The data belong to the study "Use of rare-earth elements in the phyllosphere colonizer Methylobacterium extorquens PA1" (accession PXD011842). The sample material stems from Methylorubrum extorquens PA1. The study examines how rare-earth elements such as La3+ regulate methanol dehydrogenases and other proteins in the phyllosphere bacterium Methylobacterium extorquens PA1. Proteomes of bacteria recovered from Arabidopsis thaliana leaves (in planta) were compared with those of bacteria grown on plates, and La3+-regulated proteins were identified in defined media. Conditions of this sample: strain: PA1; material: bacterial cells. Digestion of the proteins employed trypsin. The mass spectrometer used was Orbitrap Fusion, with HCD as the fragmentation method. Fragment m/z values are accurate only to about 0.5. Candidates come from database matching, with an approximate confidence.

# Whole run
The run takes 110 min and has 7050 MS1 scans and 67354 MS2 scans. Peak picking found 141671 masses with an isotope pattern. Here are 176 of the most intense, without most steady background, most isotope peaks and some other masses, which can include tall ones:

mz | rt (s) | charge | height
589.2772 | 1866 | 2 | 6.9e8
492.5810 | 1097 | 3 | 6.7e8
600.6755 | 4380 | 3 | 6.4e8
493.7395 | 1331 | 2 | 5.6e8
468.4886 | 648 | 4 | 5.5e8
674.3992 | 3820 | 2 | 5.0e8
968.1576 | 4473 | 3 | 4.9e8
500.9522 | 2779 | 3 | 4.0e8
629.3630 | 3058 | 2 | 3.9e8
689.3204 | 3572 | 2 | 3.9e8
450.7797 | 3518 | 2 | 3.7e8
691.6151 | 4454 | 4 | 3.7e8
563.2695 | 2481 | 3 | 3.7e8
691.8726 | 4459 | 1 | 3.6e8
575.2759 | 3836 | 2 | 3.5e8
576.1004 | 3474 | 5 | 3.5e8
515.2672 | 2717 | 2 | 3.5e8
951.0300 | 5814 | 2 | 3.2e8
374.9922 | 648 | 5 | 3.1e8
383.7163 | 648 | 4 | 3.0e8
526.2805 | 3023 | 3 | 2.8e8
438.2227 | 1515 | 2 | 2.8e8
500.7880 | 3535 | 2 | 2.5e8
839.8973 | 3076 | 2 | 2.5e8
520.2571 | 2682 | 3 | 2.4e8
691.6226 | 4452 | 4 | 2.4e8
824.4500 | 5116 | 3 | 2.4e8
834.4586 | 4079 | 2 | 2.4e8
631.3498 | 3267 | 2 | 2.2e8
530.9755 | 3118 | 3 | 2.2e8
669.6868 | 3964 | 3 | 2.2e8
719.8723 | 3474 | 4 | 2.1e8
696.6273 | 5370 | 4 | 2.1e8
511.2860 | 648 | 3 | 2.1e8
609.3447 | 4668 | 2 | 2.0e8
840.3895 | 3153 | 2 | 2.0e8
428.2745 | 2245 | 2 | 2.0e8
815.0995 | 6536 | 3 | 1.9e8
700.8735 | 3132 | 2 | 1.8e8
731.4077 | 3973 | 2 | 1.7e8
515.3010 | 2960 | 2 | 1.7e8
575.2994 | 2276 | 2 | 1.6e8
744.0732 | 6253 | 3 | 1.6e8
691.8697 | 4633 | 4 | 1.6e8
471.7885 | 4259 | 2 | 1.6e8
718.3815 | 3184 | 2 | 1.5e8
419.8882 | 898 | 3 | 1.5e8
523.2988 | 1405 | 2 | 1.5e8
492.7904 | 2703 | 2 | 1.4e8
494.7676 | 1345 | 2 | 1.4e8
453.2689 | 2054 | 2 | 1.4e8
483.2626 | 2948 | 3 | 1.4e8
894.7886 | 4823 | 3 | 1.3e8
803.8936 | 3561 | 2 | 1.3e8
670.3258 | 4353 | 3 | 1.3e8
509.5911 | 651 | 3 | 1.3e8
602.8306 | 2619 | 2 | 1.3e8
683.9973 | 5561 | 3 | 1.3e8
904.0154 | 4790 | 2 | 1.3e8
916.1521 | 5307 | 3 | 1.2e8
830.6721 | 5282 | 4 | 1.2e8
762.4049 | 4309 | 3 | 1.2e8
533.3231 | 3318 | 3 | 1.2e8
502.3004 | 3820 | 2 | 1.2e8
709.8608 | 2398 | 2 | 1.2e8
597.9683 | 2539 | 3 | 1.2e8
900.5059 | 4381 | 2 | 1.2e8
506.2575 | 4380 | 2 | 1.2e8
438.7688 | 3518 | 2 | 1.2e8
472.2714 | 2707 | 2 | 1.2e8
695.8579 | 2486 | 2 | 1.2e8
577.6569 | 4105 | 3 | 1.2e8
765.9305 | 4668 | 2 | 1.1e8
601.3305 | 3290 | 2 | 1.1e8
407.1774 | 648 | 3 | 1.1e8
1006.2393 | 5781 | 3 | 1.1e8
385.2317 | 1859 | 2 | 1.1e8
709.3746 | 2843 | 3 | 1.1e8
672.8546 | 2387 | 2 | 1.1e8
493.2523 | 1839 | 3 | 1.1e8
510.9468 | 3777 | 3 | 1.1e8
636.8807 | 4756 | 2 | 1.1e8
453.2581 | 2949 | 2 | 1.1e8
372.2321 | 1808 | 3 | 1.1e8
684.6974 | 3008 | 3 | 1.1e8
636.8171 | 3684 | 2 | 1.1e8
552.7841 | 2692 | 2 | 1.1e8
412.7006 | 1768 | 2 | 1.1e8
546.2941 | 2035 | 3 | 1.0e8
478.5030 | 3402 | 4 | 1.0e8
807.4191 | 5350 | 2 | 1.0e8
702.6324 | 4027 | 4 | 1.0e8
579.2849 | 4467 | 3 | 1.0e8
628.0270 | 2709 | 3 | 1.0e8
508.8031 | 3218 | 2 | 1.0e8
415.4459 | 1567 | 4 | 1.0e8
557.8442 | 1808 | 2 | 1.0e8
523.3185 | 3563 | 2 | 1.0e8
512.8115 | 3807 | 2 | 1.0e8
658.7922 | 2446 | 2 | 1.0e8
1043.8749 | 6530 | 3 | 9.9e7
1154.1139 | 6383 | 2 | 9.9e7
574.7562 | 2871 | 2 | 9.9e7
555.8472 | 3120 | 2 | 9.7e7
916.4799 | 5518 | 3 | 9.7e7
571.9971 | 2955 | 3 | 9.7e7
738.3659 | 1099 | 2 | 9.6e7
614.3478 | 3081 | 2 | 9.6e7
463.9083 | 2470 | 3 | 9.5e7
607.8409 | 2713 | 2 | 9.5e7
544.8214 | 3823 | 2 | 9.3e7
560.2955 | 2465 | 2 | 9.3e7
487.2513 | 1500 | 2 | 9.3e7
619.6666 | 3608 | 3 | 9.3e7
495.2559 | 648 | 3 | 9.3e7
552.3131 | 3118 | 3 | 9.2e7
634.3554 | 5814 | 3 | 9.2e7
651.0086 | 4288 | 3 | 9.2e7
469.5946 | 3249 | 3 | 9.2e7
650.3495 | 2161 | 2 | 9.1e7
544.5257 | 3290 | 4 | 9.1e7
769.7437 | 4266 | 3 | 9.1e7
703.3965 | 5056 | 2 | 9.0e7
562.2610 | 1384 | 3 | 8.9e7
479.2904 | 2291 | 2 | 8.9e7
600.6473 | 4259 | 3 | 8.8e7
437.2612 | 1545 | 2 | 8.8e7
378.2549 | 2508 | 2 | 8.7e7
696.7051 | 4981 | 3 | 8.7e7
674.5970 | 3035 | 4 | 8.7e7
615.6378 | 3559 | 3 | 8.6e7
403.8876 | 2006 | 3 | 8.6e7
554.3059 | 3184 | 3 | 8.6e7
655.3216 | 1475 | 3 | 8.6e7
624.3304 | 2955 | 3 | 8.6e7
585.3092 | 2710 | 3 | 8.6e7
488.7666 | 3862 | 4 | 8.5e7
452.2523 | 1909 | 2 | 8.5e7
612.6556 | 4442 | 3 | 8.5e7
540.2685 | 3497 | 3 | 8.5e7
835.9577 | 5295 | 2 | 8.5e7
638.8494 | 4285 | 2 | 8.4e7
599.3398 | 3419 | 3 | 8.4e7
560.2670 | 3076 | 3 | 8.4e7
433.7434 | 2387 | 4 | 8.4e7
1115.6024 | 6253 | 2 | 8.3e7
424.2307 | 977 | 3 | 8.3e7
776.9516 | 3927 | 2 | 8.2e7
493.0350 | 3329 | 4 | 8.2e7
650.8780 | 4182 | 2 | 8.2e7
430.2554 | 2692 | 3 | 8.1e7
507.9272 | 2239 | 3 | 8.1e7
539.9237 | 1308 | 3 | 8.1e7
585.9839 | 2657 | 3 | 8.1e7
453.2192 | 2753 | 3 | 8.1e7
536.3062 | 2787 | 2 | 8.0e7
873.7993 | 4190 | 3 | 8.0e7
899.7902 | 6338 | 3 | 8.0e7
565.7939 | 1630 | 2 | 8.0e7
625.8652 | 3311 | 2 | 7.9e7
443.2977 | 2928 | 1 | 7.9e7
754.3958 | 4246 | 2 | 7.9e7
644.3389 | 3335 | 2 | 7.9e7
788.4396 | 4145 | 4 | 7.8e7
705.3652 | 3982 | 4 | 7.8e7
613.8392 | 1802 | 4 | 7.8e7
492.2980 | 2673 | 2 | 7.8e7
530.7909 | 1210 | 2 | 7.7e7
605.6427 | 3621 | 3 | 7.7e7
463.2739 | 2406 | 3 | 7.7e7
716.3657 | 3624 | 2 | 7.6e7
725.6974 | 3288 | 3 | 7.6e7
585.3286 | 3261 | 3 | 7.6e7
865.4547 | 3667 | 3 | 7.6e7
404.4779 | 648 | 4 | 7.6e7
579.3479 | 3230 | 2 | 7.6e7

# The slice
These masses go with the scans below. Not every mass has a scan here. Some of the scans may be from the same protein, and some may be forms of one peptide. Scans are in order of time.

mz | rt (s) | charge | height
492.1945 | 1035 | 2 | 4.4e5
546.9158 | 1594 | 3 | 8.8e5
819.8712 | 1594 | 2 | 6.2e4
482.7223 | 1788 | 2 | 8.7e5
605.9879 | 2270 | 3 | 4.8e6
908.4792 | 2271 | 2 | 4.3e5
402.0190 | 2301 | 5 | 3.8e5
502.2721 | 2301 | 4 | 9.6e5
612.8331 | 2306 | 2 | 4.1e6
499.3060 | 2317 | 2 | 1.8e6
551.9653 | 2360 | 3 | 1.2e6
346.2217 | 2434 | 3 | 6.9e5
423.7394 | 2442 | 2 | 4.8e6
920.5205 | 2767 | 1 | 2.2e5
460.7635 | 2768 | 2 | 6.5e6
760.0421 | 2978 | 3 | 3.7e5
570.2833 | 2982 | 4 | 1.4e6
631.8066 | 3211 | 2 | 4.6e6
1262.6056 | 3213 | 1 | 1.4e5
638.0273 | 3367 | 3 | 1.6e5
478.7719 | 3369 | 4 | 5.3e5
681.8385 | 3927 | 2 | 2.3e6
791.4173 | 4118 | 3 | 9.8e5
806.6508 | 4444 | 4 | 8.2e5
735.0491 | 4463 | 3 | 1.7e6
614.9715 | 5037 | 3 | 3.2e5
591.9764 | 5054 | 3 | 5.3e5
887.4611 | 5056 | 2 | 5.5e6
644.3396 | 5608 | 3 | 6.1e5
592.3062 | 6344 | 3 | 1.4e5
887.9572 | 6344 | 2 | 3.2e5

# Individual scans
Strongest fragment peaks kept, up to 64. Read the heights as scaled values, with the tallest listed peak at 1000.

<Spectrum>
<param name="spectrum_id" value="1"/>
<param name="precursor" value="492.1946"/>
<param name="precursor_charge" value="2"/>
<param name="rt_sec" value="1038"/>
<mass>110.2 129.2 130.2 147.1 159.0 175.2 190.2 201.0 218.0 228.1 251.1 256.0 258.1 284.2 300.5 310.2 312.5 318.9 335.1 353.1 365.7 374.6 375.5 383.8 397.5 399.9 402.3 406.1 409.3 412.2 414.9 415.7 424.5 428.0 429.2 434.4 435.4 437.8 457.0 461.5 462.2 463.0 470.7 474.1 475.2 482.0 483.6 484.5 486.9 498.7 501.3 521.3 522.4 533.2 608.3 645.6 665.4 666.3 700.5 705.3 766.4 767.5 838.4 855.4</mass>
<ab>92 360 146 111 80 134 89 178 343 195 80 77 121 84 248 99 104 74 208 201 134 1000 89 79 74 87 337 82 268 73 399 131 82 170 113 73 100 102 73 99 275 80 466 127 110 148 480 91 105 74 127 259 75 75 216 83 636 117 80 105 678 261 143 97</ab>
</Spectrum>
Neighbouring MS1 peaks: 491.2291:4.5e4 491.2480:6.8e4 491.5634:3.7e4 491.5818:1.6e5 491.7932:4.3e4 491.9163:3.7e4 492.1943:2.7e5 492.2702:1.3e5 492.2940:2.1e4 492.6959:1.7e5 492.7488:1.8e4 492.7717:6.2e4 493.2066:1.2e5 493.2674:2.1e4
Fragment assignments:
m/z 159.0: Imm-W
m/z 175.2: y1
m/z 190.2: a2
m/z 218.0: b2
m/z 335.1: y2
m/z 383.8: y6^2
m/z 483.6: parent-H2O^2
m/z 521.3: y3
m/z 522.4: y3+i
m/z 608.3: y4
m/z 665.4: y5
m/z 666.3: y5+i
m/z 766.4: y6
m/z 767.5: y6+i
Call: GC[Carbamidomethyl]TGSWC[Carbamidomethyl]R
Match probability: 99%
Other possibilities: none in contention
From: SH3b domain-containing protein (KEC54_02025, A0A1P8QL16, Methylorubrum extorquens)

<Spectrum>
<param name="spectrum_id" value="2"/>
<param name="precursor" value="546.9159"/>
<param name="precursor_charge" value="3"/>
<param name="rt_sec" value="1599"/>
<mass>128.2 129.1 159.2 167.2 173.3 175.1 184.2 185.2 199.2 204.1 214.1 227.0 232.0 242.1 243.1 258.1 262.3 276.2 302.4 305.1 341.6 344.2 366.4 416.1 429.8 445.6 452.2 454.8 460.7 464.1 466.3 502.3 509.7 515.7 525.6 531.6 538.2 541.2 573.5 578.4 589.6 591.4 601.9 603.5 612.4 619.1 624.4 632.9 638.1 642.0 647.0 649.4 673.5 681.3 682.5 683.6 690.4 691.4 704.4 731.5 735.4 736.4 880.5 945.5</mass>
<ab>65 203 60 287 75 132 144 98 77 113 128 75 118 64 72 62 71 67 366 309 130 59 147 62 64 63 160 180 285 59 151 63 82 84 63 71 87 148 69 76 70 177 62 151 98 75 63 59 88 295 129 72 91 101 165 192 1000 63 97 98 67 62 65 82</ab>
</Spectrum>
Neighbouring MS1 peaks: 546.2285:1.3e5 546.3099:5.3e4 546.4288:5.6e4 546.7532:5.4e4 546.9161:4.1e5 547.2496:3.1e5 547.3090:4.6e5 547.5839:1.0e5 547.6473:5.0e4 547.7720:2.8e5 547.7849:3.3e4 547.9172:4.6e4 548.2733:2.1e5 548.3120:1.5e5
Fragment assignments:
m/z 175.1: y1
m/z 242.1: b2-H2O
m/z 243.1: b2-NH3
m/z 262.3: y2
m/z 366.4: y6^2
m/z 452.2: y8^2
m/z 466.3: y4
m/z 509.7: y9^2 or b9-H2O^2
m/z 541.2: parent-H2O^3
m/z 591.4: y10^2
m/z 603.5: y5
m/z 642.0: y11^2
m/z 690.4: y12^2
m/z 731.5: y6
Call: QMPTYDGDKHFGSR
Match probability: 99%
Other possibilities: none in contention
From: PQQ-dependent aldose sugar dehydrogenase (Asd), signal peptide (yliI, A0A1P8QND1, Methylorubrum extorquens)

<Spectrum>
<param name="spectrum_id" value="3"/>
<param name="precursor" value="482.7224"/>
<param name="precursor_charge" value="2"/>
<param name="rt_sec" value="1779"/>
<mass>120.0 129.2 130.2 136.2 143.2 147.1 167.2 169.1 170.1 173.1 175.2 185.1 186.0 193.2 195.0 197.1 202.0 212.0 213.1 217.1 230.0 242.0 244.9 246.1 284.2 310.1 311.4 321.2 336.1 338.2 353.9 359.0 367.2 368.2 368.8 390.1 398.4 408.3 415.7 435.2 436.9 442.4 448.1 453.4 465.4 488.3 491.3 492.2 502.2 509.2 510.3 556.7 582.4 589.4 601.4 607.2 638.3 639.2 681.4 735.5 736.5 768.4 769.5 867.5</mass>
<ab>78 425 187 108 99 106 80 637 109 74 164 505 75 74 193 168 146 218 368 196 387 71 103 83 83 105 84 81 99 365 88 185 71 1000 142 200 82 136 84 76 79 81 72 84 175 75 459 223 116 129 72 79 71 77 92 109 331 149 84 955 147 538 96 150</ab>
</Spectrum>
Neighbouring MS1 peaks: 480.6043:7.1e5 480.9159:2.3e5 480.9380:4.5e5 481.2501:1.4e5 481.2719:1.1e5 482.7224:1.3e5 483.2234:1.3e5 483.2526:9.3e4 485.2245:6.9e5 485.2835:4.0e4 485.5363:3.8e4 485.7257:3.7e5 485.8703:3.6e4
Fragment assignments:
m/z 120.0: Imm-F
m/z 129.2: y1-H2O
m/z 147.1: y1
m/z 202.0: a2
m/z 212.0: b2-H2O
m/z 213.1: b2-NH3
m/z 230.0: b2
m/z 310.1: b3-NH3
m/z 368.2: y7^2
m/z 390.1: y4
m/z 491.3: y5
m/z 638.3: y6
m/z 639.2: y6+i
m/z 735.5: y7
m/z 736.5: y7+i
Call: DNPFTGGEK
Match probability: 99%
Other possibilities: none in contention
From: PQQ-dependent aldose sugar dehydrogenase (Asd), signal peptide (yliI, A0A1P8QND1, Methylorubrum extorquens)

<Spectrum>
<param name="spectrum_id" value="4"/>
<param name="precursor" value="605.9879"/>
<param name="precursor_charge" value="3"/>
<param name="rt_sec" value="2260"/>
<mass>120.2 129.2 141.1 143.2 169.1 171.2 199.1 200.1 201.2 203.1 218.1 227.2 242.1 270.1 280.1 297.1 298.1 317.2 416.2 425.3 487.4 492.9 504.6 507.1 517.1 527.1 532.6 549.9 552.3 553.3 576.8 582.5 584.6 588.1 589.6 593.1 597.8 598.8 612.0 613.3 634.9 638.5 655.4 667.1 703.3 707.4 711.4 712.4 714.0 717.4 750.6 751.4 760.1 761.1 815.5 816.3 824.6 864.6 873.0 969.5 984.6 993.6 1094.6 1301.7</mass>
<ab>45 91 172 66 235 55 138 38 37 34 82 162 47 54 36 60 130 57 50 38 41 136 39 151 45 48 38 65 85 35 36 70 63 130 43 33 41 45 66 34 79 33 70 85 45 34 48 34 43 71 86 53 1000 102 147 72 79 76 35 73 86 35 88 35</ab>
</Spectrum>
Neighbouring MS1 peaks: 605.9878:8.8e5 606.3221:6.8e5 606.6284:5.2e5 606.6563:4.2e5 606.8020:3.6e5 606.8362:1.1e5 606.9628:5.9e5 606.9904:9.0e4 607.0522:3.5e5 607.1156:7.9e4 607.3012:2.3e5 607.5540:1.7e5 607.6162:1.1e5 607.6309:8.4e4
Fragment assignments:
m/z 120.2: Imm-F
m/z 129.2: y1-H2O
m/z 141.1: a2
m/z 169.1: b2
m/z 218.1: y2
m/z 270.1: a3
m/z 280.1: b3-H2O
m/z 298.1: b3
m/z 317.2: y3
m/z 416.2: y4
m/z 487.4: y5
m/z 507.1: y14^3
m/z 612.0: y11^2
m/z 667.1: y12-H2O^2
m/z 711.4: y13^2
m/z 717.4: y7
m/z 750.6: b14^2
m/z 760.1: y14^2
m/z 815.5: y15-H2O^2
m/z 824.6: y15^2
m/z 873.0: y16^2
m/z 993.6: y9
m/z 1094.6: y10
Call: APEPAQKTEFETAVVAK
Match probability: 99%
Other possibilities: none in contention
From: PQQ-dependent aldose sugar dehydrogenase (Asd), signal peptide (yliI, A0A1P8QND1, Methylorubrum extorquens)

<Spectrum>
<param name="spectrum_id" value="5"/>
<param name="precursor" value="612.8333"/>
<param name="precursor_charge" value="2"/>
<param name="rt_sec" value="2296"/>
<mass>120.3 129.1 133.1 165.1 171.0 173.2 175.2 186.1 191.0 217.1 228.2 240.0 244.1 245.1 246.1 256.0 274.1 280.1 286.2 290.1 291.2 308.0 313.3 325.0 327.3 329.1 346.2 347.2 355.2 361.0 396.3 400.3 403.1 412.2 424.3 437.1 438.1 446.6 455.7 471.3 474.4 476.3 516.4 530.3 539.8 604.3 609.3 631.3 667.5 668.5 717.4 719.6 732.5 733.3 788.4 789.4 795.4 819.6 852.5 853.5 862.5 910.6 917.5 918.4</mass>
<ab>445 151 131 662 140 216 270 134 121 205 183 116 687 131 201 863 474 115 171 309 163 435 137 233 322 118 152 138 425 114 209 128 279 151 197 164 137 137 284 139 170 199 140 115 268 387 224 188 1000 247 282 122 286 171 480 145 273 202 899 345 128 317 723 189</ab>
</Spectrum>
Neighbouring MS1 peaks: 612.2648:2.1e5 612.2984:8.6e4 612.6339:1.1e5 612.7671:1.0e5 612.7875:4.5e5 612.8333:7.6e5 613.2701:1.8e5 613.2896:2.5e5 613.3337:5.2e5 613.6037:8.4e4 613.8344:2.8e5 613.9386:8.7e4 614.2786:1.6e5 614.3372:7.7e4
Fragment assignments:
m/z 129.1: y1-H2O
m/z 173.2: b2
m/z 244.1: y2
m/z 246.1: a3
m/z 256.0: b3-H2O
m/z 274.1: b3
m/z 355.2: b4-H2O
m/z 400.3: y4
m/z 412.2: b5-H2O
m/z 471.3: y5
m/z 476.3: y10^2
m/z 667.5: y7
m/z 668.5: y7+i
m/z 795.4: y8
m/z 852.5: y9
m/z 853.5: y9+i
Call: DGTVGQPVAGVPK
Match probability: 99%
Other possibilities: none in contention
From: PQQ-dependent aldose sugar dehydrogenase (Asd), signal peptide (yliI, A0A1P8QND1, Methylorubrum extorquens)

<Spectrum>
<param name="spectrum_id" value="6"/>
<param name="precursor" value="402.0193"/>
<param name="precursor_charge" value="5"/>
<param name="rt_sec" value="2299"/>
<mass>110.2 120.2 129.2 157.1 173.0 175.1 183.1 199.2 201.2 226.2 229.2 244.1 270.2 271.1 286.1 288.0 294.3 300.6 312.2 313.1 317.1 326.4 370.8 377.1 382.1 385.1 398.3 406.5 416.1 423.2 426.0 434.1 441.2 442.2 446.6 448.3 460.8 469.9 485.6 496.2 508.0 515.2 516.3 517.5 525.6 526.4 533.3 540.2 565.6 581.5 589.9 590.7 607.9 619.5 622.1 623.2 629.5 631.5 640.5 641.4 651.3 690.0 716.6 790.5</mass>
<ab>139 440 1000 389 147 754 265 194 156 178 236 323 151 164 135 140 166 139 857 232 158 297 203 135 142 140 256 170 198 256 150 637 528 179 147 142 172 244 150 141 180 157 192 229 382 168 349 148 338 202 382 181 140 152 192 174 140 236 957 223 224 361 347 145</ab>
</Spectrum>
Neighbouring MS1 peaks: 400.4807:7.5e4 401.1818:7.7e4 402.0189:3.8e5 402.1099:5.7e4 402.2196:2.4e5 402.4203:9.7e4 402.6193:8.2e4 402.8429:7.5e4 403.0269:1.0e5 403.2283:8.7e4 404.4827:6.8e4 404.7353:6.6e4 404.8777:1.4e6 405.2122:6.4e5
Fragment assignments:
m/z 110.2: Imm-H
m/z 175.1: y1
m/z 201.2: a2 or b4^2
m/z 286.1: b3
m/z 312.2: y2
m/z 423.2: y3-H2O
m/z 441.2: y3
m/z 442.2: y3+i
m/z 525.6: y8^2
m/z 565.6: b15^3
m/z 589.9: y9^2
m/z 622.1: b11^2
m/z 640.5: y10^2
m/z 651.3: y5
m/z 690.0: y11^2
Call: LDGDKVVTEERIPLEHR
Match probability: 99%
Other possibilities: none in contention
From: PQQ-dependent aldose sugar dehydrogenase (Asd), signal peptide (yliI, A0A1P8QND1, Methylorubrum extorquens)

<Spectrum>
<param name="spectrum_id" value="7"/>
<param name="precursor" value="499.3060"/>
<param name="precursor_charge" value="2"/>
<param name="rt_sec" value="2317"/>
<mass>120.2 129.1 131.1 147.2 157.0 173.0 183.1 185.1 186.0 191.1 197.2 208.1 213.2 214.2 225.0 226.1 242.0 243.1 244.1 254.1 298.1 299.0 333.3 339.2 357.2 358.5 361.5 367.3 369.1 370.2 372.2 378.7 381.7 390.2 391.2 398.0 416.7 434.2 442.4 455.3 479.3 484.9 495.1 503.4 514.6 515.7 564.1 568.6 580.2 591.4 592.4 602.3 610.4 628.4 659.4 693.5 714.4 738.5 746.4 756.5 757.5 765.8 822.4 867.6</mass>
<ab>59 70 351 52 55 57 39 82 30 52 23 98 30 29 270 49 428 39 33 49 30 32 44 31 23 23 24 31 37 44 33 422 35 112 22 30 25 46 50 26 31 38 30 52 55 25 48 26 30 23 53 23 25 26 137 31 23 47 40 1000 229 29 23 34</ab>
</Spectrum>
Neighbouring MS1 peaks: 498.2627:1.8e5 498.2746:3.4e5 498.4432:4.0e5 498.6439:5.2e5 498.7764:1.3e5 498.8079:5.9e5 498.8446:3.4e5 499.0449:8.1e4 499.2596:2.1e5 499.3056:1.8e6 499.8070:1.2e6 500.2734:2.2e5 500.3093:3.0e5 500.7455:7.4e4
Fragment assignments:
m/z 129.1: y1-H2O
m/z 147.2: y1
m/z 225.0: b2-NH3
m/z 242.0: b2
m/z 333.3: y3
m/z 339.2: b3
m/z 372.2: y4-H2O
m/z 378.7: y8^2
m/z 390.2: y4
m/z 391.2: y4+i
m/z 503.4: y5
m/z 591.4: b6-NH3
m/z 602.3: y6
m/z 659.4: y7
m/z 738.5: y8-H2O
m/z 756.5: y8
m/z 757.5: y8+i
m/z 867.6: y9-NH3
Call: LQPGVIGSVK
Match probability: 99%
Other possibilities: none in contention
From: SH3b domain-containing protein (KEC54_02025, A0A1P8QL16, Methylorubrum extorquens)

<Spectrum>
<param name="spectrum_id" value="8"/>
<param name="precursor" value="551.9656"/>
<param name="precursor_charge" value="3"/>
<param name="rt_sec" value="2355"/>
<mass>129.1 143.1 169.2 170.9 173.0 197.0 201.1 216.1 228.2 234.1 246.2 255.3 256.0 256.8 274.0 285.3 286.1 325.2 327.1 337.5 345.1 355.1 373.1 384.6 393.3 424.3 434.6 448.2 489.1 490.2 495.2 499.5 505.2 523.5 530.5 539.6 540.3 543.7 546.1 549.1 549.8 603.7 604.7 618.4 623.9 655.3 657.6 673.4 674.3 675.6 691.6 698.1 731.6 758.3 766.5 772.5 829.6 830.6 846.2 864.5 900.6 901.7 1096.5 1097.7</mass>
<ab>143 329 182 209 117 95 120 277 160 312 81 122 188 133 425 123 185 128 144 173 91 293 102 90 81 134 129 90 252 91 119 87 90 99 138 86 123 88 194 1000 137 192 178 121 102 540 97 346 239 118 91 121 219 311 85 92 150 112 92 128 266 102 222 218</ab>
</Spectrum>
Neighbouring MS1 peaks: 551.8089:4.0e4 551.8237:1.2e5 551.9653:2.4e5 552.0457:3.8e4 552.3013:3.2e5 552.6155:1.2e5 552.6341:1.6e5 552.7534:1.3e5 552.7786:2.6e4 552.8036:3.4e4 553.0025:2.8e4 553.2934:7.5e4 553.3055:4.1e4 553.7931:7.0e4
Relative to scan 5, this peptide measures about 429.22 Da heavier. Shared peaks include scan 5's b2 and b3. Shifted by that mass: that scan's y2 to 673.4 (y6 here), y4 to 829.6 (y8 here), y5 to 900.6 (y9 here), y7 to 1096.5 (y11 here).
Fragment assignments:
m/z 129.1: y1-H2O
m/z 173.0: b2
m/z 234.1: y2
m/z 256.0: b3-H2O
m/z 274.0: b3
m/z 355.1: b4-H2O
m/z 373.1: b4
m/z 448.2: y4
m/z 546.1: parent-H2O^3
m/z 549.1: y11^2
m/z 655.3: b7
m/z 673.4: y6
m/z 772.5: y7
m/z 829.6: y8
m/z 900.6: y9
m/z 901.7: y9+i
m/z 1096.5: y11
Call: DGTVGQPVAGVPKVDSK
Match probability: 99%
Other possibilities: none in contention
From: PQQ-dependent aldose sugar dehydrogenase (Asd), signal peptide (yliI, A0A1P8QND1, Methylorubrum extorquens)

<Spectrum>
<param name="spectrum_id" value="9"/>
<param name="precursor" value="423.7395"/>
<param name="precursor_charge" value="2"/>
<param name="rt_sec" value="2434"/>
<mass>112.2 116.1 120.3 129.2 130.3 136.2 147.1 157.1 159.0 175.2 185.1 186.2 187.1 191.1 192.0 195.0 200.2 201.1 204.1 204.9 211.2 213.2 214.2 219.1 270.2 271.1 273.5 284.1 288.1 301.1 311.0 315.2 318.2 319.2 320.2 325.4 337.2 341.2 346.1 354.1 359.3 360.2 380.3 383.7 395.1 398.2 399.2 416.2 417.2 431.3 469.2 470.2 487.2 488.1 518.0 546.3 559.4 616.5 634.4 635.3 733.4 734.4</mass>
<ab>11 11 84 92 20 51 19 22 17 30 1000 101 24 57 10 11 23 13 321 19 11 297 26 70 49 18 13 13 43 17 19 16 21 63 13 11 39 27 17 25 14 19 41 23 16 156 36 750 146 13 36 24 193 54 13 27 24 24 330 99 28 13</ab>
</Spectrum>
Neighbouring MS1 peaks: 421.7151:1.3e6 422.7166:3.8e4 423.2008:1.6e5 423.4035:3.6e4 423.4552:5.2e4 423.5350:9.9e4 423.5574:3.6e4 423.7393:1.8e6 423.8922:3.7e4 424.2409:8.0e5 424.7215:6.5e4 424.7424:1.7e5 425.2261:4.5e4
Fragment assignments:
m/z 120.3: Imm-F
m/z 129.2: y1-H2O
m/z 185.1: a2
m/z 204.1: y2
m/z 213.2: b2
m/z 319.2: y3
m/z 398.2: y4-H2O
m/z 416.2: y4
m/z 417.2: y4+i
m/z 469.2: y5-H2O
m/z 487.2: y5
m/z 488.1: y5+i
m/z 634.4: y6
m/z 635.3: y6+i
m/z 733.4: y7
m/z 734.4: y7+i
Call: LVFAPDGK
Match probability: 99%
Other possibilities: none in contention
From: PQQ-dependent aldose sugar dehydrogenase (Asd), signal peptide (yliI, A0A1P8QND1, Methylorubrum extorquens)

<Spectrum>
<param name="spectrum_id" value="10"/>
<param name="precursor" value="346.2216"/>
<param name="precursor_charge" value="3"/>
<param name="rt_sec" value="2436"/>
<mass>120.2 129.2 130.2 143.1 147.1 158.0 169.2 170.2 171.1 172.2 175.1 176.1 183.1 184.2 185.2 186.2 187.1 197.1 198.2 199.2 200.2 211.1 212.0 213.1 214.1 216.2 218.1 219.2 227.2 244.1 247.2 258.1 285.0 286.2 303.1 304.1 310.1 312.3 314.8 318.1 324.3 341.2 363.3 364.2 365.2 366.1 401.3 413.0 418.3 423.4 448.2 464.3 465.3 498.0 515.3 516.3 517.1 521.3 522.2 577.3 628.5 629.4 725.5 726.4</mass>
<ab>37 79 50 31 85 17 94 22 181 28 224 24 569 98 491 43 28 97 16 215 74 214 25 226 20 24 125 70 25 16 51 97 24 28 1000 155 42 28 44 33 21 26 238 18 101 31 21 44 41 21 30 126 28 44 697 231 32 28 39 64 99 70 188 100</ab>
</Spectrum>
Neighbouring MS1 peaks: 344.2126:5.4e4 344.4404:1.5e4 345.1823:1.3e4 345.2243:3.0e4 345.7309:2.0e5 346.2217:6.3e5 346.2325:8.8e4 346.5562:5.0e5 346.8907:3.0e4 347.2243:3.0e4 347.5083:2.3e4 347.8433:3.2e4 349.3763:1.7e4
Fragment assignments:
m/z 175.1: y1
m/z 185.2: a2
m/z 213.1: b2
m/z 258.1: y4^2
m/z 286.2: y2-NH3
m/z 303.1: y2
m/z 312.3: b3
m/z 314.8: y5^2
m/z 363.3: y6^2
m/z 401.3: y3-NH3
m/z 418.3: y3
m/z 515.3: y4
m/z 516.3: y4+i
m/z 628.5: y5
m/z 725.5: y6
m/z 726.4: y6+i
Call: LVVPLPDKR
Match probability: 99%
Other possibilities: none in contention
From: SH3b domain-containing protein (KEC54_02025, A0A1P8QL16, Methylorubrum extorquens)

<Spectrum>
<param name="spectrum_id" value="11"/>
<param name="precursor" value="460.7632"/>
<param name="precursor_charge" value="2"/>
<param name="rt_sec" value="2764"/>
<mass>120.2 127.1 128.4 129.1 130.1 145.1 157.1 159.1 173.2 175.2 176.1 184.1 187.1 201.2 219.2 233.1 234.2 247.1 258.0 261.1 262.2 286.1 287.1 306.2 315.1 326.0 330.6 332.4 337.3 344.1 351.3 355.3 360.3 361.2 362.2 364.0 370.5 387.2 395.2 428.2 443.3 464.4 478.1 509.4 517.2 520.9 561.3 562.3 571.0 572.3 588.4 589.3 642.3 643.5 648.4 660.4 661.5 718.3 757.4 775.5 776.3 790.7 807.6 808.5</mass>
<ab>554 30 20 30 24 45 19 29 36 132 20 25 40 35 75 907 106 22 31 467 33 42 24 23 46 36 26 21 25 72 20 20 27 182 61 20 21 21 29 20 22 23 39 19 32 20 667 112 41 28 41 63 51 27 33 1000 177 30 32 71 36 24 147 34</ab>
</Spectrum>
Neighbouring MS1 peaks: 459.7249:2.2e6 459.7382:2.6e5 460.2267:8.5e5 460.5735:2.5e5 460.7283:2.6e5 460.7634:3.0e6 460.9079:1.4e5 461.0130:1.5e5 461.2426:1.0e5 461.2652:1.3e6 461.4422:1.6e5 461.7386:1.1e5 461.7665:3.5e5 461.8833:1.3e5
Fragment assignments:
m/z 120.2: Imm-F
m/z 157.1: y1-H2O
m/z 175.2: y1
m/z 233.1: a2
m/z 261.1: b2
m/z 344.1: y3-NH3
m/z 360.3: b3
m/z 361.2: y3
m/z 362.2: y3+i
m/z 561.3: y5
m/z 562.3: y5+i
m/z 642.3: y6-H2O
m/z 643.5: y6-H2O+i
m/z 660.4: y6
m/z 661.5: y6+i
m/z 807.6: y7
m/z 808.5: y7+i
Call: LFVTVGER
Match probability: 98%
Other possibilities: none in contention
From: PQQ-dependent aldose sugar dehydrogenase (Asd), signal peptide (yliI, A0A1P8QND1, Methylorubrum extorquens)

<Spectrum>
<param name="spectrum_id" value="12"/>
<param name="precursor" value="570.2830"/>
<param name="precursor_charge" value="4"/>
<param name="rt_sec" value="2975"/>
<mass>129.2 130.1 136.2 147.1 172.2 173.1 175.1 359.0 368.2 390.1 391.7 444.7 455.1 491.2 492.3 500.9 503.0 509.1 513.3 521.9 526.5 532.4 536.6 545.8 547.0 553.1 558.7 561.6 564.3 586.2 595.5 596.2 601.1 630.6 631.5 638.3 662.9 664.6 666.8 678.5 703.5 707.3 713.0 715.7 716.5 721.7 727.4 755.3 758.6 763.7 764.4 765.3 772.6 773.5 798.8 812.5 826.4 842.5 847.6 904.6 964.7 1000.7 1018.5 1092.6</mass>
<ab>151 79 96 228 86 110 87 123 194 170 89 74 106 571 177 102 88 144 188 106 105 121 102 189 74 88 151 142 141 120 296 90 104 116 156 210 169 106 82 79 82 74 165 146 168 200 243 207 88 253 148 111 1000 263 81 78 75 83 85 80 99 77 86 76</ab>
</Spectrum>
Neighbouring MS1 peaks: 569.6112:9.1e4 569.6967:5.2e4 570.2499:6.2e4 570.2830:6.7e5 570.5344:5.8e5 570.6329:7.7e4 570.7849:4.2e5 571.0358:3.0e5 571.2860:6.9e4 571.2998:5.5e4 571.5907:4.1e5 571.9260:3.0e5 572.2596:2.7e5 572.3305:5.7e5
Against scan 3, the neutral mass is about 1313.67 Da heavier. The peaks in common include that scan's y1, y4, y5, y6 and y7^2.
Fragment assignments:
m/z 147.1: y1
m/z 368.2: y7^2
m/z 390.1: y4
m/z 491.2: y5
m/z 492.3: y5+i
m/z 595.5: y11^2
m/z 630.6: b17^3 or y12^2
m/z 638.3: y6
m/z 716.5: y14^2
m/z 772.6: b14^2
m/z 904.6: b8
m/z 1018.5: b9
m/z 1092.6: y10
Call: VFRIDTDGNAPKDNPFTGGEK
Match probability: 99%
Other possibilities: none in contention
From: PQQ-dependent aldose sugar dehydrogenase (Asd), signal peptide (yliI, A0A1P8QND1, Methylorubrum extorquens)

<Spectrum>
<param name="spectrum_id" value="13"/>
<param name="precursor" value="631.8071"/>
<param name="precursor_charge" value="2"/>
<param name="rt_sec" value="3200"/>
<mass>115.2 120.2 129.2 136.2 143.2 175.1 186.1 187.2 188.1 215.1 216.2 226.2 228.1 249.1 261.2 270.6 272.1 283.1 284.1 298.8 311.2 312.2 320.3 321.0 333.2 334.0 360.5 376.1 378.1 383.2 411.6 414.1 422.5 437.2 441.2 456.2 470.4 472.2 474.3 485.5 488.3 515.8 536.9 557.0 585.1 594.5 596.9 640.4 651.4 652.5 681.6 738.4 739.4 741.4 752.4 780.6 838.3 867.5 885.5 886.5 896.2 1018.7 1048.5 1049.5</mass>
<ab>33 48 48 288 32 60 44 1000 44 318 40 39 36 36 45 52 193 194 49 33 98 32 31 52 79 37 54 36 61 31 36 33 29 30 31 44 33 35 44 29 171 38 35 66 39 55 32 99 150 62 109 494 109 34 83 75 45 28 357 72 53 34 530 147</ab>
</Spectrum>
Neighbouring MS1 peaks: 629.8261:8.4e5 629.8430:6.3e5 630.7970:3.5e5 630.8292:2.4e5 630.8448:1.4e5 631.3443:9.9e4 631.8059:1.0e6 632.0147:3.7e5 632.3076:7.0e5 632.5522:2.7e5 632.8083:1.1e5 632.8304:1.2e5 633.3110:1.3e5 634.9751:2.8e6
Fragment assignments:
m/z 120.2: Imm-F
m/z 136.2: Imm-Y
m/z 175.1: y1
m/z 187.2: a2
m/z 215.1: b2
m/z 272.1: y2
m/z 383.2: y3-H2O
m/z 470.4: y4-H2O
m/z 488.3: y4
m/z 651.4: y5
m/z 652.5: y5+i
m/z 738.4: y6
m/z 739.4: y6+i
m/z 885.5: y7
m/z 886.5: y7+i
m/z 1048.5: y8
m/z 1049.5: y8+i
Call: TIYFSYSEPR
Match probability: 99%
Other possibilities: none in contention
From: PQQ-dependent aldose sugar dehydrogenase (Asd), signal peptide (yliI, A0A1P8QND1, Methylorubrum extorquens)

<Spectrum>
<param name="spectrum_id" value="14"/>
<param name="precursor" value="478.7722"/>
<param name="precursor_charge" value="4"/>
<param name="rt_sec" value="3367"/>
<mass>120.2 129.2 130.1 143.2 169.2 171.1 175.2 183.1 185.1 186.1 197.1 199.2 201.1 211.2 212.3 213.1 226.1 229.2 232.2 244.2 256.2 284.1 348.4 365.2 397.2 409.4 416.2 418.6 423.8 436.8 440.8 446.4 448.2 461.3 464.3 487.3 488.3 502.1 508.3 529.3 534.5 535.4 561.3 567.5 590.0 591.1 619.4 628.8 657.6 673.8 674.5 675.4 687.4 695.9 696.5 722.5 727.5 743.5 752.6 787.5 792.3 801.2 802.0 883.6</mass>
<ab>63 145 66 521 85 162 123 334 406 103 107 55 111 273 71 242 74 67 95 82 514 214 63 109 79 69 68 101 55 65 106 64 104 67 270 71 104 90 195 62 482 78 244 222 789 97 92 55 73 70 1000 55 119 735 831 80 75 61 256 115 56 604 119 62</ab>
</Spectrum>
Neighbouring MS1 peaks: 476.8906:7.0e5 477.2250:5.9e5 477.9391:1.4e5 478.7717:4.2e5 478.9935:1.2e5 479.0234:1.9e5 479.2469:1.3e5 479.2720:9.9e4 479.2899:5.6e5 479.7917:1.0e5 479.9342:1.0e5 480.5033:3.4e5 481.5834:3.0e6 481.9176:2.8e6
Relative to scan 10, the neutral mass is about 875.42 Da heavier. Shared peaks include scan 10's b2 and y1. Moved by the same mass, divided by the ion's charge: that scan's y4^2 to 695.9 (y12^2 here), y5^2 to 752.6 (y13^2 here), y6^2 to 801.2 (y14^2 here).
Fragment assignments:
m/z 175.2: y1
m/z 185.1: a2
m/z 213.1: b2
m/z 226.1: y3^2
m/z 284.1: a3
m/z 409.4: b4
m/z 448.2: y8^2
m/z 464.3: y12^3
m/z 488.3: b14^3
m/z 502.1: y13^3
m/z 508.3: y4
m/z 534.5: y14^3
m/z 567.5: y15^3
m/z 590.0: y10^2
m/z 619.4: b6
m/z 695.9: y12^2
m/z 752.6: y13^2
m/z 801.2: y14^2
Call: LVVPLPDKRGDVDGYIR
Match probability: 99%
Other possibilities: none in contention
From: SH3b domain-containing protein (KEC54_02025, A0A1P8QL16, Methylorubrum extorquens)

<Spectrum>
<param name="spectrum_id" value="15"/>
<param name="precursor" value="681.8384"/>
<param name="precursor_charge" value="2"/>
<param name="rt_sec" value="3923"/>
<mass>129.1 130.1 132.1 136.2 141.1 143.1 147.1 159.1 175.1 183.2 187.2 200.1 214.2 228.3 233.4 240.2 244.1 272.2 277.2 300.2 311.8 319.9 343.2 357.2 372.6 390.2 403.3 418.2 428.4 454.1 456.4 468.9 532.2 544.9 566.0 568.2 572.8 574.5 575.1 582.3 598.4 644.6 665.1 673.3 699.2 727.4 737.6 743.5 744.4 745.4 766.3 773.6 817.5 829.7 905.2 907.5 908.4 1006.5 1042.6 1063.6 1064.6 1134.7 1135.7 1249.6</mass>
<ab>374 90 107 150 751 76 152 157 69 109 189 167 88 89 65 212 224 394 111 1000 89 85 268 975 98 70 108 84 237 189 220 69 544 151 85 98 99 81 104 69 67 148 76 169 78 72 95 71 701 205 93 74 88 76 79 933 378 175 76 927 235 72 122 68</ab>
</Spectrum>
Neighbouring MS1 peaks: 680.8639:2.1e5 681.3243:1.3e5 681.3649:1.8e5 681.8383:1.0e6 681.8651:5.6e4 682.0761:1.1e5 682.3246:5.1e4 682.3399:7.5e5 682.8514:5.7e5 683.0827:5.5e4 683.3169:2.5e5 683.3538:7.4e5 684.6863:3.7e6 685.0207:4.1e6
Fragment assignments:
m/z 136.2: Imm-Y
m/z 159.1: Imm-W
m/z 272.2: a2
m/z 300.2: b2
m/z 357.2: b3
m/z 403.3: y3
m/z 428.4: a4
m/z 456.4: b4
m/z 532.2: y4
m/z 727.4: y6-NH3
m/z 744.4: y6
m/z 745.4: y6+i
m/z 907.5: y7
m/z 908.4: y7+i
m/z 1006.5: y8
m/z 1063.6: y9
m/z 1064.6: y9+i
m/z 1249.6: y10
Call: LWGVYPDERVE
Match probability: 99%
Other possibilities: none in contention
From: SH3b domain-containing protein (KEC54_02025, A0A1P8QL16, Methylorubrum extorquens)

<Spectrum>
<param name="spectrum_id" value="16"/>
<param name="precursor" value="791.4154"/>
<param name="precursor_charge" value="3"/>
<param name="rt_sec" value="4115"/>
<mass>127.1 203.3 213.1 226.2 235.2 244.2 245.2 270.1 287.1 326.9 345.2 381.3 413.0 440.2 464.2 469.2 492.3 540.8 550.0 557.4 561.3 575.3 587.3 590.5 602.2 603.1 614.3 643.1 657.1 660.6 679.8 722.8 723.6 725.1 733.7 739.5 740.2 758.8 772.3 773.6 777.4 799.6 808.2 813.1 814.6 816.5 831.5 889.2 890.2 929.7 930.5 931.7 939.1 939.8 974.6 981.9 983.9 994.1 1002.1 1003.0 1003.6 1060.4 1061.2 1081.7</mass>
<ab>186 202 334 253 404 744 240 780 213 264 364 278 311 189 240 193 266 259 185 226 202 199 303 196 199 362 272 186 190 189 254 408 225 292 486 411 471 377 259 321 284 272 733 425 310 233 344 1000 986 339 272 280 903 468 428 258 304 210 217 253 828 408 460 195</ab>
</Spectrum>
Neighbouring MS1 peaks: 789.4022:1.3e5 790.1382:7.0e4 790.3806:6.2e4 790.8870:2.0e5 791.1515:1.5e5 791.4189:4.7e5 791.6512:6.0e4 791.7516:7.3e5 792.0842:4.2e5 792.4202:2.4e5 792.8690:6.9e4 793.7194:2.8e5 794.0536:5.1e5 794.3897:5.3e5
Fragment assignments:
m/z 226.2: a3 or y2-H2O
m/z 244.2: y2
m/z 345.2: y3
m/z 469.2: a6
m/z 492.3: y9^2
m/z 550.0: y10^2
m/z 722.8: y13^2
m/z 739.5: y21^3
m/z 758.8: y22^3
m/z 772.3: y14^2
m/z 889.2: y16^2
m/z 1003.0: y19^2
m/z 1060.4: y20^2
Call: VGPDGAVYAVTEDDGQIVKLTPK
Match probability: 90%
Other possibilities: none in contention
From: PQQ-dependent aldose sugar dehydrogenase (Asd), signal peptide (yliI, A0A1P8QND1, Methylorubrum extorquens)

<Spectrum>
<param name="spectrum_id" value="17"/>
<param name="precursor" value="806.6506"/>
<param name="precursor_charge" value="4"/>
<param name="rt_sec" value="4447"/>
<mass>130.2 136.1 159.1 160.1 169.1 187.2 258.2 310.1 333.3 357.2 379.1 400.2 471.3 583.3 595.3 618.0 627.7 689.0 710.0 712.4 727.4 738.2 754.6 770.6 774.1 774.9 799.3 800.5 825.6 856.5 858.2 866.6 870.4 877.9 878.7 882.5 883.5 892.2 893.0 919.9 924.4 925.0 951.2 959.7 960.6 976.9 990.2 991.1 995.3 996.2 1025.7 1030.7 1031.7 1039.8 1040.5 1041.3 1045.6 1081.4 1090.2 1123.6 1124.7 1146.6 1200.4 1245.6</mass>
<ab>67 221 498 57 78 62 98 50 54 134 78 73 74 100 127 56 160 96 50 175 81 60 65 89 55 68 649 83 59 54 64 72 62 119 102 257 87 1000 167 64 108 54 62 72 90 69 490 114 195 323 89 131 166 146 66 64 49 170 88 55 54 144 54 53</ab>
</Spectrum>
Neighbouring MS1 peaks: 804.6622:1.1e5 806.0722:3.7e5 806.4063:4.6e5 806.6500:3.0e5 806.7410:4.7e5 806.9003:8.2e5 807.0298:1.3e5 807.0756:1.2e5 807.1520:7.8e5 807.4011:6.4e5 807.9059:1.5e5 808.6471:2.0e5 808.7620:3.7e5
Fragment assignments:
m/z 130.2: y1-NH3
m/z 136.1: Imm-Y
m/z 159.1: Imm-W
m/z 258.2: y2-H2O
m/z 333.3: y3
m/z 583.3: y5
m/z 595.3: b16^3
m/z 627.7: b17^3
m/z 689.0: b13^2
m/z 712.4: y6
m/z 727.4: b20^3
m/z 770.6: b14^2
m/z 799.3: b15^2
m/z 800.5: b22^3
m/z 825.6: y7
m/z 882.5: y8
m/z 883.5: y8+i
m/z 892.2: b16^2
m/z 924.4: y16^2
m/z 990.2: b18^2
m/z 1030.7: b19-H2O^2
m/z 1039.8: b19^2
m/z 1045.6: y9
m/z 1090.2: b20^2
m/z 1146.6: y10
m/z 1200.4: b22^2
m/z 1245.6: y11
Call: GGDELNRPRPGLNYGWPVVTYGIEYSGEK
Match probability: 99%
Other possibilities: none in contention
From: PQQ-dependent aldose sugar dehydrogenase (Asd), signal peptide (yliI, A0A1P8QND1, Methylorubrum extorquens)

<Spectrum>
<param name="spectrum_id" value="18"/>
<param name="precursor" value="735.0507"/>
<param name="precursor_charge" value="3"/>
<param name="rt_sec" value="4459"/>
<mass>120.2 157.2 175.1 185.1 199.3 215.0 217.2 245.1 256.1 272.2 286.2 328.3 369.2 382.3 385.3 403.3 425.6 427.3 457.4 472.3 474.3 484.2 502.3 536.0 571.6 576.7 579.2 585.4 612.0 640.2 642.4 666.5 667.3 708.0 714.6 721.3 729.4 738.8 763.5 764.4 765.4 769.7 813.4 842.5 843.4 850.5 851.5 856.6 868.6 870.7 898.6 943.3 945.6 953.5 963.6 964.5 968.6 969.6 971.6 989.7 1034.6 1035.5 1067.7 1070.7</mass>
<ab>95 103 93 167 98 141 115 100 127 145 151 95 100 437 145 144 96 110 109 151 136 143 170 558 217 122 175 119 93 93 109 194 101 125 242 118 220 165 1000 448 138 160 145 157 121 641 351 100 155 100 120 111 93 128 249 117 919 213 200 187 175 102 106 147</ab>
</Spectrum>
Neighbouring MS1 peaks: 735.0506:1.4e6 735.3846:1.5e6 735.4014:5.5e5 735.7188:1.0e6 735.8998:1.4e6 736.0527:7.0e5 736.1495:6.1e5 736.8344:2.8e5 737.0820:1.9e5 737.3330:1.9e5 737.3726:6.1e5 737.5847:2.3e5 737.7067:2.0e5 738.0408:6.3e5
Fragment assignments:
m/z 120.2: Imm-F
m/z 157.2: y1-H2O
m/z 175.1: y1
m/z 272.2: y2-H2O
m/z 382.3: y7^2
m/z 536.0: b11^2
m/z 579.2: y5
m/z 585.4: b12^2
m/z 612.0: b13-H2O^2
m/z 666.5: y6
m/z 667.3: y6+i
m/z 721.3: b15^2
m/z 763.5: y7
m/z 764.4: y7+i
m/z 769.7: b16^2
m/z 842.5: b9
m/z 850.5: y8
m/z 851.5: y8+i
m/z 945.6: y9-H2O
m/z 963.6: y9
m/z 964.5: y9+i
m/z 1034.6: y10
m/z 1035.5: y10+i
m/z 1070.7: b11
Call: VDSKGQGGLLDVALSPSFAADR
Match probability: 99%
Other possibilities: none in contention
From: PQQ-dependent aldose sugar dehydrogenase (Asd), signal peptide (yliI, A0A1P8QND1, Methylorubrum extorquens)

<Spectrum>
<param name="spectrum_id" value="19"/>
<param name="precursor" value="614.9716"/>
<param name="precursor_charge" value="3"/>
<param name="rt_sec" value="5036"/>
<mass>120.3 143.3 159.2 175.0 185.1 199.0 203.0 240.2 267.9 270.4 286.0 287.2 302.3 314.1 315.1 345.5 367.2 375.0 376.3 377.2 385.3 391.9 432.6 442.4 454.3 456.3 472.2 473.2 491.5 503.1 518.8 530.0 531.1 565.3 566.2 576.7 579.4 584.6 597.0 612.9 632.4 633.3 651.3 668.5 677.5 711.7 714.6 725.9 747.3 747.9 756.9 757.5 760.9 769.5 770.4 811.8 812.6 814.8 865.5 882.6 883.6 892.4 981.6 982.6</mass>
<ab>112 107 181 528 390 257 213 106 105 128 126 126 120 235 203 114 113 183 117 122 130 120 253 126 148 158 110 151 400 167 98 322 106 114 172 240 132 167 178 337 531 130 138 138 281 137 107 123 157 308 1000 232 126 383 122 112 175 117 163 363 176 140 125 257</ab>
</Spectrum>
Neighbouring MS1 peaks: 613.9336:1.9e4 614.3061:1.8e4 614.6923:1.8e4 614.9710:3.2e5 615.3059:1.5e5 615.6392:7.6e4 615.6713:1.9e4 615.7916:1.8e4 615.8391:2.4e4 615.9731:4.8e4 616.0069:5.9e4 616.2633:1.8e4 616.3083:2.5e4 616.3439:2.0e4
Fragment assignments:
m/z 159.2: Imm-W
m/z 175.0: y1 or a2
m/z 185.1: b2-H2O
m/z 203.0: b2
m/z 314.1: b3-H2O
m/z 472.2: b5-H2O or b9-H2O^2
m/z 491.5: y9^2
m/z 584.6: y10^2
m/z 612.9: y11^2
m/z 632.4: y6
m/z 633.3: y6+i
m/z 677.5: y12^2
m/z 756.9: y14^2
m/z 769.5: y7
m/z 770.4: y7+i
m/z 882.6: y8
m/z 883.6: y8+i
m/z 981.6: y9
Call: DSEGTEGWVLHSLLSGR
Match probability: 99%
Other possibilities: none in contention
From: SH3b domain-containing protein (KEC54_02025, A0A1P8QL16, Methylorubrum extorquens)

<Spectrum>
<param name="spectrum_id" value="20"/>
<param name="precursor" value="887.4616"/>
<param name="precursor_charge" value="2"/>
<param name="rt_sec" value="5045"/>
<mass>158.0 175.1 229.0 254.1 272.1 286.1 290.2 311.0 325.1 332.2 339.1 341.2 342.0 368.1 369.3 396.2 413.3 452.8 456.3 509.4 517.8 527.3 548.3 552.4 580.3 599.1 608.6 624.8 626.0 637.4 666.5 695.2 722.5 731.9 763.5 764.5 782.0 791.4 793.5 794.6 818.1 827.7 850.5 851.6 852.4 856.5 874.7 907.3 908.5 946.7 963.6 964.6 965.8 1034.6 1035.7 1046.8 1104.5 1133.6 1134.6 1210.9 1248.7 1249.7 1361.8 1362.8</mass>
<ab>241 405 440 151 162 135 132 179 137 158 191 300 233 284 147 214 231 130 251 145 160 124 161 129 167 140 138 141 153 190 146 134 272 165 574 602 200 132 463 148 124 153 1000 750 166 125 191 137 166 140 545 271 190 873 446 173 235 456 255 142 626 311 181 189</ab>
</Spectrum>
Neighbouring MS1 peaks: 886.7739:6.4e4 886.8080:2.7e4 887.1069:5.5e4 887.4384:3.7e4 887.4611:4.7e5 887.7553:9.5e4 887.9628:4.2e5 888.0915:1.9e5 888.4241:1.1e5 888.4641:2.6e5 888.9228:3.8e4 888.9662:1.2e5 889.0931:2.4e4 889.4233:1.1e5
Compared with scan 18, the neutral mass is about 429.22 Da lighter. The peaks in common include that scan's y1, y6, y7, y8, y9 and y10. Moved by the same mass: scan 18's b9 to 413.3 (b5 here).
Fragment assignments:
m/z 175.1: y1
m/z 290.2: y2
m/z 396.2: b5-NH3
m/z 413.3: b5
m/z 509.4: b6-NH3
m/z 517.8: y10^2
m/z 624.8: y12^2
m/z 666.5: y6
m/z 722.5: b8-H2O
m/z 763.5: y7
m/z 793.5: b9-H2O
m/z 794.6: b9-H2O+i
m/z 850.5: y8
m/z 963.6: y9
m/z 964.6: y9+i
m/z 1034.6: y10
m/z 1035.7: y10+i
m/z 1133.6: y11
m/z 1134.6: y11+i
m/z 1248.7: y12
m/z 1249.7: y12+i
m/z 1361.8: y13
m/z 1362.8: y13+i
Call: GQGGLLDVALSPSFAADR
Match probability: 99%
Other possibilities: none in contention
From: PQQ-dependent aldose sugar dehydrogenase (Asd), signal peptide (yliI, A0A1P8QND1, Methylorubrum extorquens)

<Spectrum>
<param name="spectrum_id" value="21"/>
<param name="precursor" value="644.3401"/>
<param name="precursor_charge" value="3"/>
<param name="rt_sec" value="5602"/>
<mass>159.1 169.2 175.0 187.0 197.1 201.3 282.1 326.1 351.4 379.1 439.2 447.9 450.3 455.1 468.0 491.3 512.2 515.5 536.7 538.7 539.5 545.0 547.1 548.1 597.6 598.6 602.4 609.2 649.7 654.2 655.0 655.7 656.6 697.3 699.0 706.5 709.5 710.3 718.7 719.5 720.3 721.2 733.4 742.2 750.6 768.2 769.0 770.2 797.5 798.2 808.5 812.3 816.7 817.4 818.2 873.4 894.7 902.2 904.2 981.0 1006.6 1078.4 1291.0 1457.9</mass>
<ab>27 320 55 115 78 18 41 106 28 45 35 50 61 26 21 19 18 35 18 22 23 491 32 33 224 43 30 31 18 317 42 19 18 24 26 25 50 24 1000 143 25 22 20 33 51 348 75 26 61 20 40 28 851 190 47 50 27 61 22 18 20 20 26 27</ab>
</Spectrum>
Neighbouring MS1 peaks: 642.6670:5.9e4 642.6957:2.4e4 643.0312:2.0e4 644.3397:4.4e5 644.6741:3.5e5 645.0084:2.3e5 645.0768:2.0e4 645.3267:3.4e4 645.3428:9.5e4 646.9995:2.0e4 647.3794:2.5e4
Fragment assignments:
m/z 169.2: b2-H2O
m/z 175.0: y1
m/z 187.0: b2
m/z 282.1: b3-H2O
m/z 379.1: b4-H2O
m/z 447.9: y6^2
m/z 545.0: y13^3
m/z 548.1: y8^2
m/z 597.6: y9^2
m/z 654.2: y10^2
m/z 699.0: b13-H2O^2
m/z 709.5: y11-H2O^2
m/z 718.7: y11^2
m/z 768.2: y12^2
m/z 816.7: y13^2
Call: EGLPVEIVAEFETWRR
Match probability: 99%
Other possibilities: none in contention
From: SH3b domain-containing protein (KEC54_02025, A0A1P8QL16, Methylorubrum extorquens)

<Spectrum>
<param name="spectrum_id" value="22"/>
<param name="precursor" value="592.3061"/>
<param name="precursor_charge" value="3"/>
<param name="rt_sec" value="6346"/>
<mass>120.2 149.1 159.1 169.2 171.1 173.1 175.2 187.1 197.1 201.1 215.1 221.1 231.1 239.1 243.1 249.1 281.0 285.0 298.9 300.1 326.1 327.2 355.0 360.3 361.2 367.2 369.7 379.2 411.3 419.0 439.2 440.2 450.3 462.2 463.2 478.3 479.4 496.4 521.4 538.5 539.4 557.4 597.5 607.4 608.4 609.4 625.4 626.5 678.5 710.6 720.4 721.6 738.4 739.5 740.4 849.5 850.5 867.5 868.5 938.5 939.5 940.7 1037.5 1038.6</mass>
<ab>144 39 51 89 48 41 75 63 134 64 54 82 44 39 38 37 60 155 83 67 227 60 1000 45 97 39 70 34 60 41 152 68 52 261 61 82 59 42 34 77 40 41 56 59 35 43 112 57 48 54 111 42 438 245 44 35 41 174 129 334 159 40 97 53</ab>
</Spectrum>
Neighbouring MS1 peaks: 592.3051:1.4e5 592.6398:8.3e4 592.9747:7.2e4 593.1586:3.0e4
Fragment assignments:
m/z 120.2: Imm-F
m/z 169.2: b2-H2O
m/z 175.2: y1
m/z 187.1: b2
m/z 361.2: y2
m/z 379.2: b4-H2O
m/z 462.2: y3
m/z 463.2: y3+i
m/z 478.3: b5-H2O
m/z 496.4: b5
m/z 607.4: b6-H2O
m/z 625.4: b6
m/z 626.5: b6+i
m/z 720.4: y5-H2O or b7-H2O
m/z 738.4: y5 or b7
m/z 849.5: y6-H2O
m/z 867.5: y6
m/z 938.5: y7
m/z 939.5: y7+i
m/z 1037.5: y8 or b10
Call: EGLPVEIVAEFETWR
Match probability: 99%
Other possibilities: none in contention
From: SH3b domain-containing protein (KEC54_02025, A0A1P8QL16, Methylorubrum extorquens)

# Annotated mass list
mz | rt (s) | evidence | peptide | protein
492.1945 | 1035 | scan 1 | GC[Carbamidomethyl]TGSWC[Carbamidomethyl]R | SH3b domain-containing protein (A0A1P8QL16)
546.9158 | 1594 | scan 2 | QMPTYDGDKHFGSR | yliI
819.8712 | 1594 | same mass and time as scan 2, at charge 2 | QMPTYDGDKHFGSR | yliI
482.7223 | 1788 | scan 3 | DNPFTGGEK | yliI
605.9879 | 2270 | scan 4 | APEPAQKTEFETAVVAK | yliI
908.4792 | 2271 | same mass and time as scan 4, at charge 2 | APEPAQKTEFETAVVAK | yliI
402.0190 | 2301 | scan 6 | LDGDKVVTEERIPLEHR | yliI
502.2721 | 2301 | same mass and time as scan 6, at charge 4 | LDGDKVVTEERIPLEHR | yliI
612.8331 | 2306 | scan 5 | DGTVGQPVAGVPK | yliI
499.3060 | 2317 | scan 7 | LQPGVIGSVK | SH3b domain-containing protein (A0A1P8QL16)
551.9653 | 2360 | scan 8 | DGTVGQPVAGVPKVDSK | yliI
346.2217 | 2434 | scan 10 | LVVPLPDKR | SH3b domain-containing protein (A0A1P8QL16)
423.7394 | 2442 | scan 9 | LVFAPDGK | yliI
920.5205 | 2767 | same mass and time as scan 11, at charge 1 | LFVTVGER | yliI
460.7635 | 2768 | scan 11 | LFVTVGER | yliI
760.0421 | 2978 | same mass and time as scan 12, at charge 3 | VFRIDTDGNAPKDNPFTGGEK | yliI
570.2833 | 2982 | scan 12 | VFRIDTDGNAPKDNPFTGGEK | yliI
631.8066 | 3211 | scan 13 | TIYFSYSEPR | yliI
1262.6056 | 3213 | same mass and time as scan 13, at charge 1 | TIYFSYSEPR | yliI
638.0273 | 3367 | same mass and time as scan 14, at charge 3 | LVVPLPDKRGDVDGYIR | SH3b domain-containing protein (A0A1P8QL16)
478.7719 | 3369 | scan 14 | LVVPLPDKRGDVDGYIR | SH3b domain-containing protein (A0A1P8QL16)
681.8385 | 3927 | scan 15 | LWGVYPDERVE | SH3b domain-containing protein (A0A1P8QL16)
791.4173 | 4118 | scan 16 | VGPDGAVYAVTEDDGQIVKLTPK | yliI
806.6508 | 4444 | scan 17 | GGDELNRPRPGLNYGWPVVTYGIEYSGEK | yliI
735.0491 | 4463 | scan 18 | VDSKGQGGLLDVALSPSFAADR | yliI
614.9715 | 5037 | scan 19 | DSEGTEGWVLHSLLSGR | SH3b domain-containing protein (A0A1P8QL16)
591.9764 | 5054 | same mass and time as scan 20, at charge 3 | GQGGLLDVALSPSFAADR | yliI
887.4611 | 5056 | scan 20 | GQGGLLDVALSPSFAADR | yliI
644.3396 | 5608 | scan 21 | EGLPVEIVAEFETWRR | SH3b domain-containing protein (A0A1P8QL16)
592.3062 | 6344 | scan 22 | EGLPVEIVAEFETWR | SH3b domain-containing protein (A0A1P8QL16)
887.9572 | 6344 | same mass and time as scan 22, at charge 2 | EGLPVEIVAEFETWR | SH3b domain-containing protein (A0A1P8QL16)

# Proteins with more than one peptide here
- Scans 1, 7, 10, 14, 15, 19, 21 and 22: 8 peptides of SH3b domain-containing protein (KEC54_02025, A0A1P8QL16, Methylorubrum extorquens). These scans cover residues 79-94, 97-113, 149-183 and 187-197 of its 197 residues.
- Scans 2, 3, 4, 5, 6, 8, 9, 11, 12, 13, 16, 17, 18 and 20: 14 peptides of PQQ-dependent aldose sugar dehydrogenase (Asd), signal peptide (yliI, A0A1P8QND1, Methylorubrum extorquens). These scans cover residues 73-89, 120-164, 195-224, 243-263, 296-324, 381-397 and 403-425 of its 428 residues.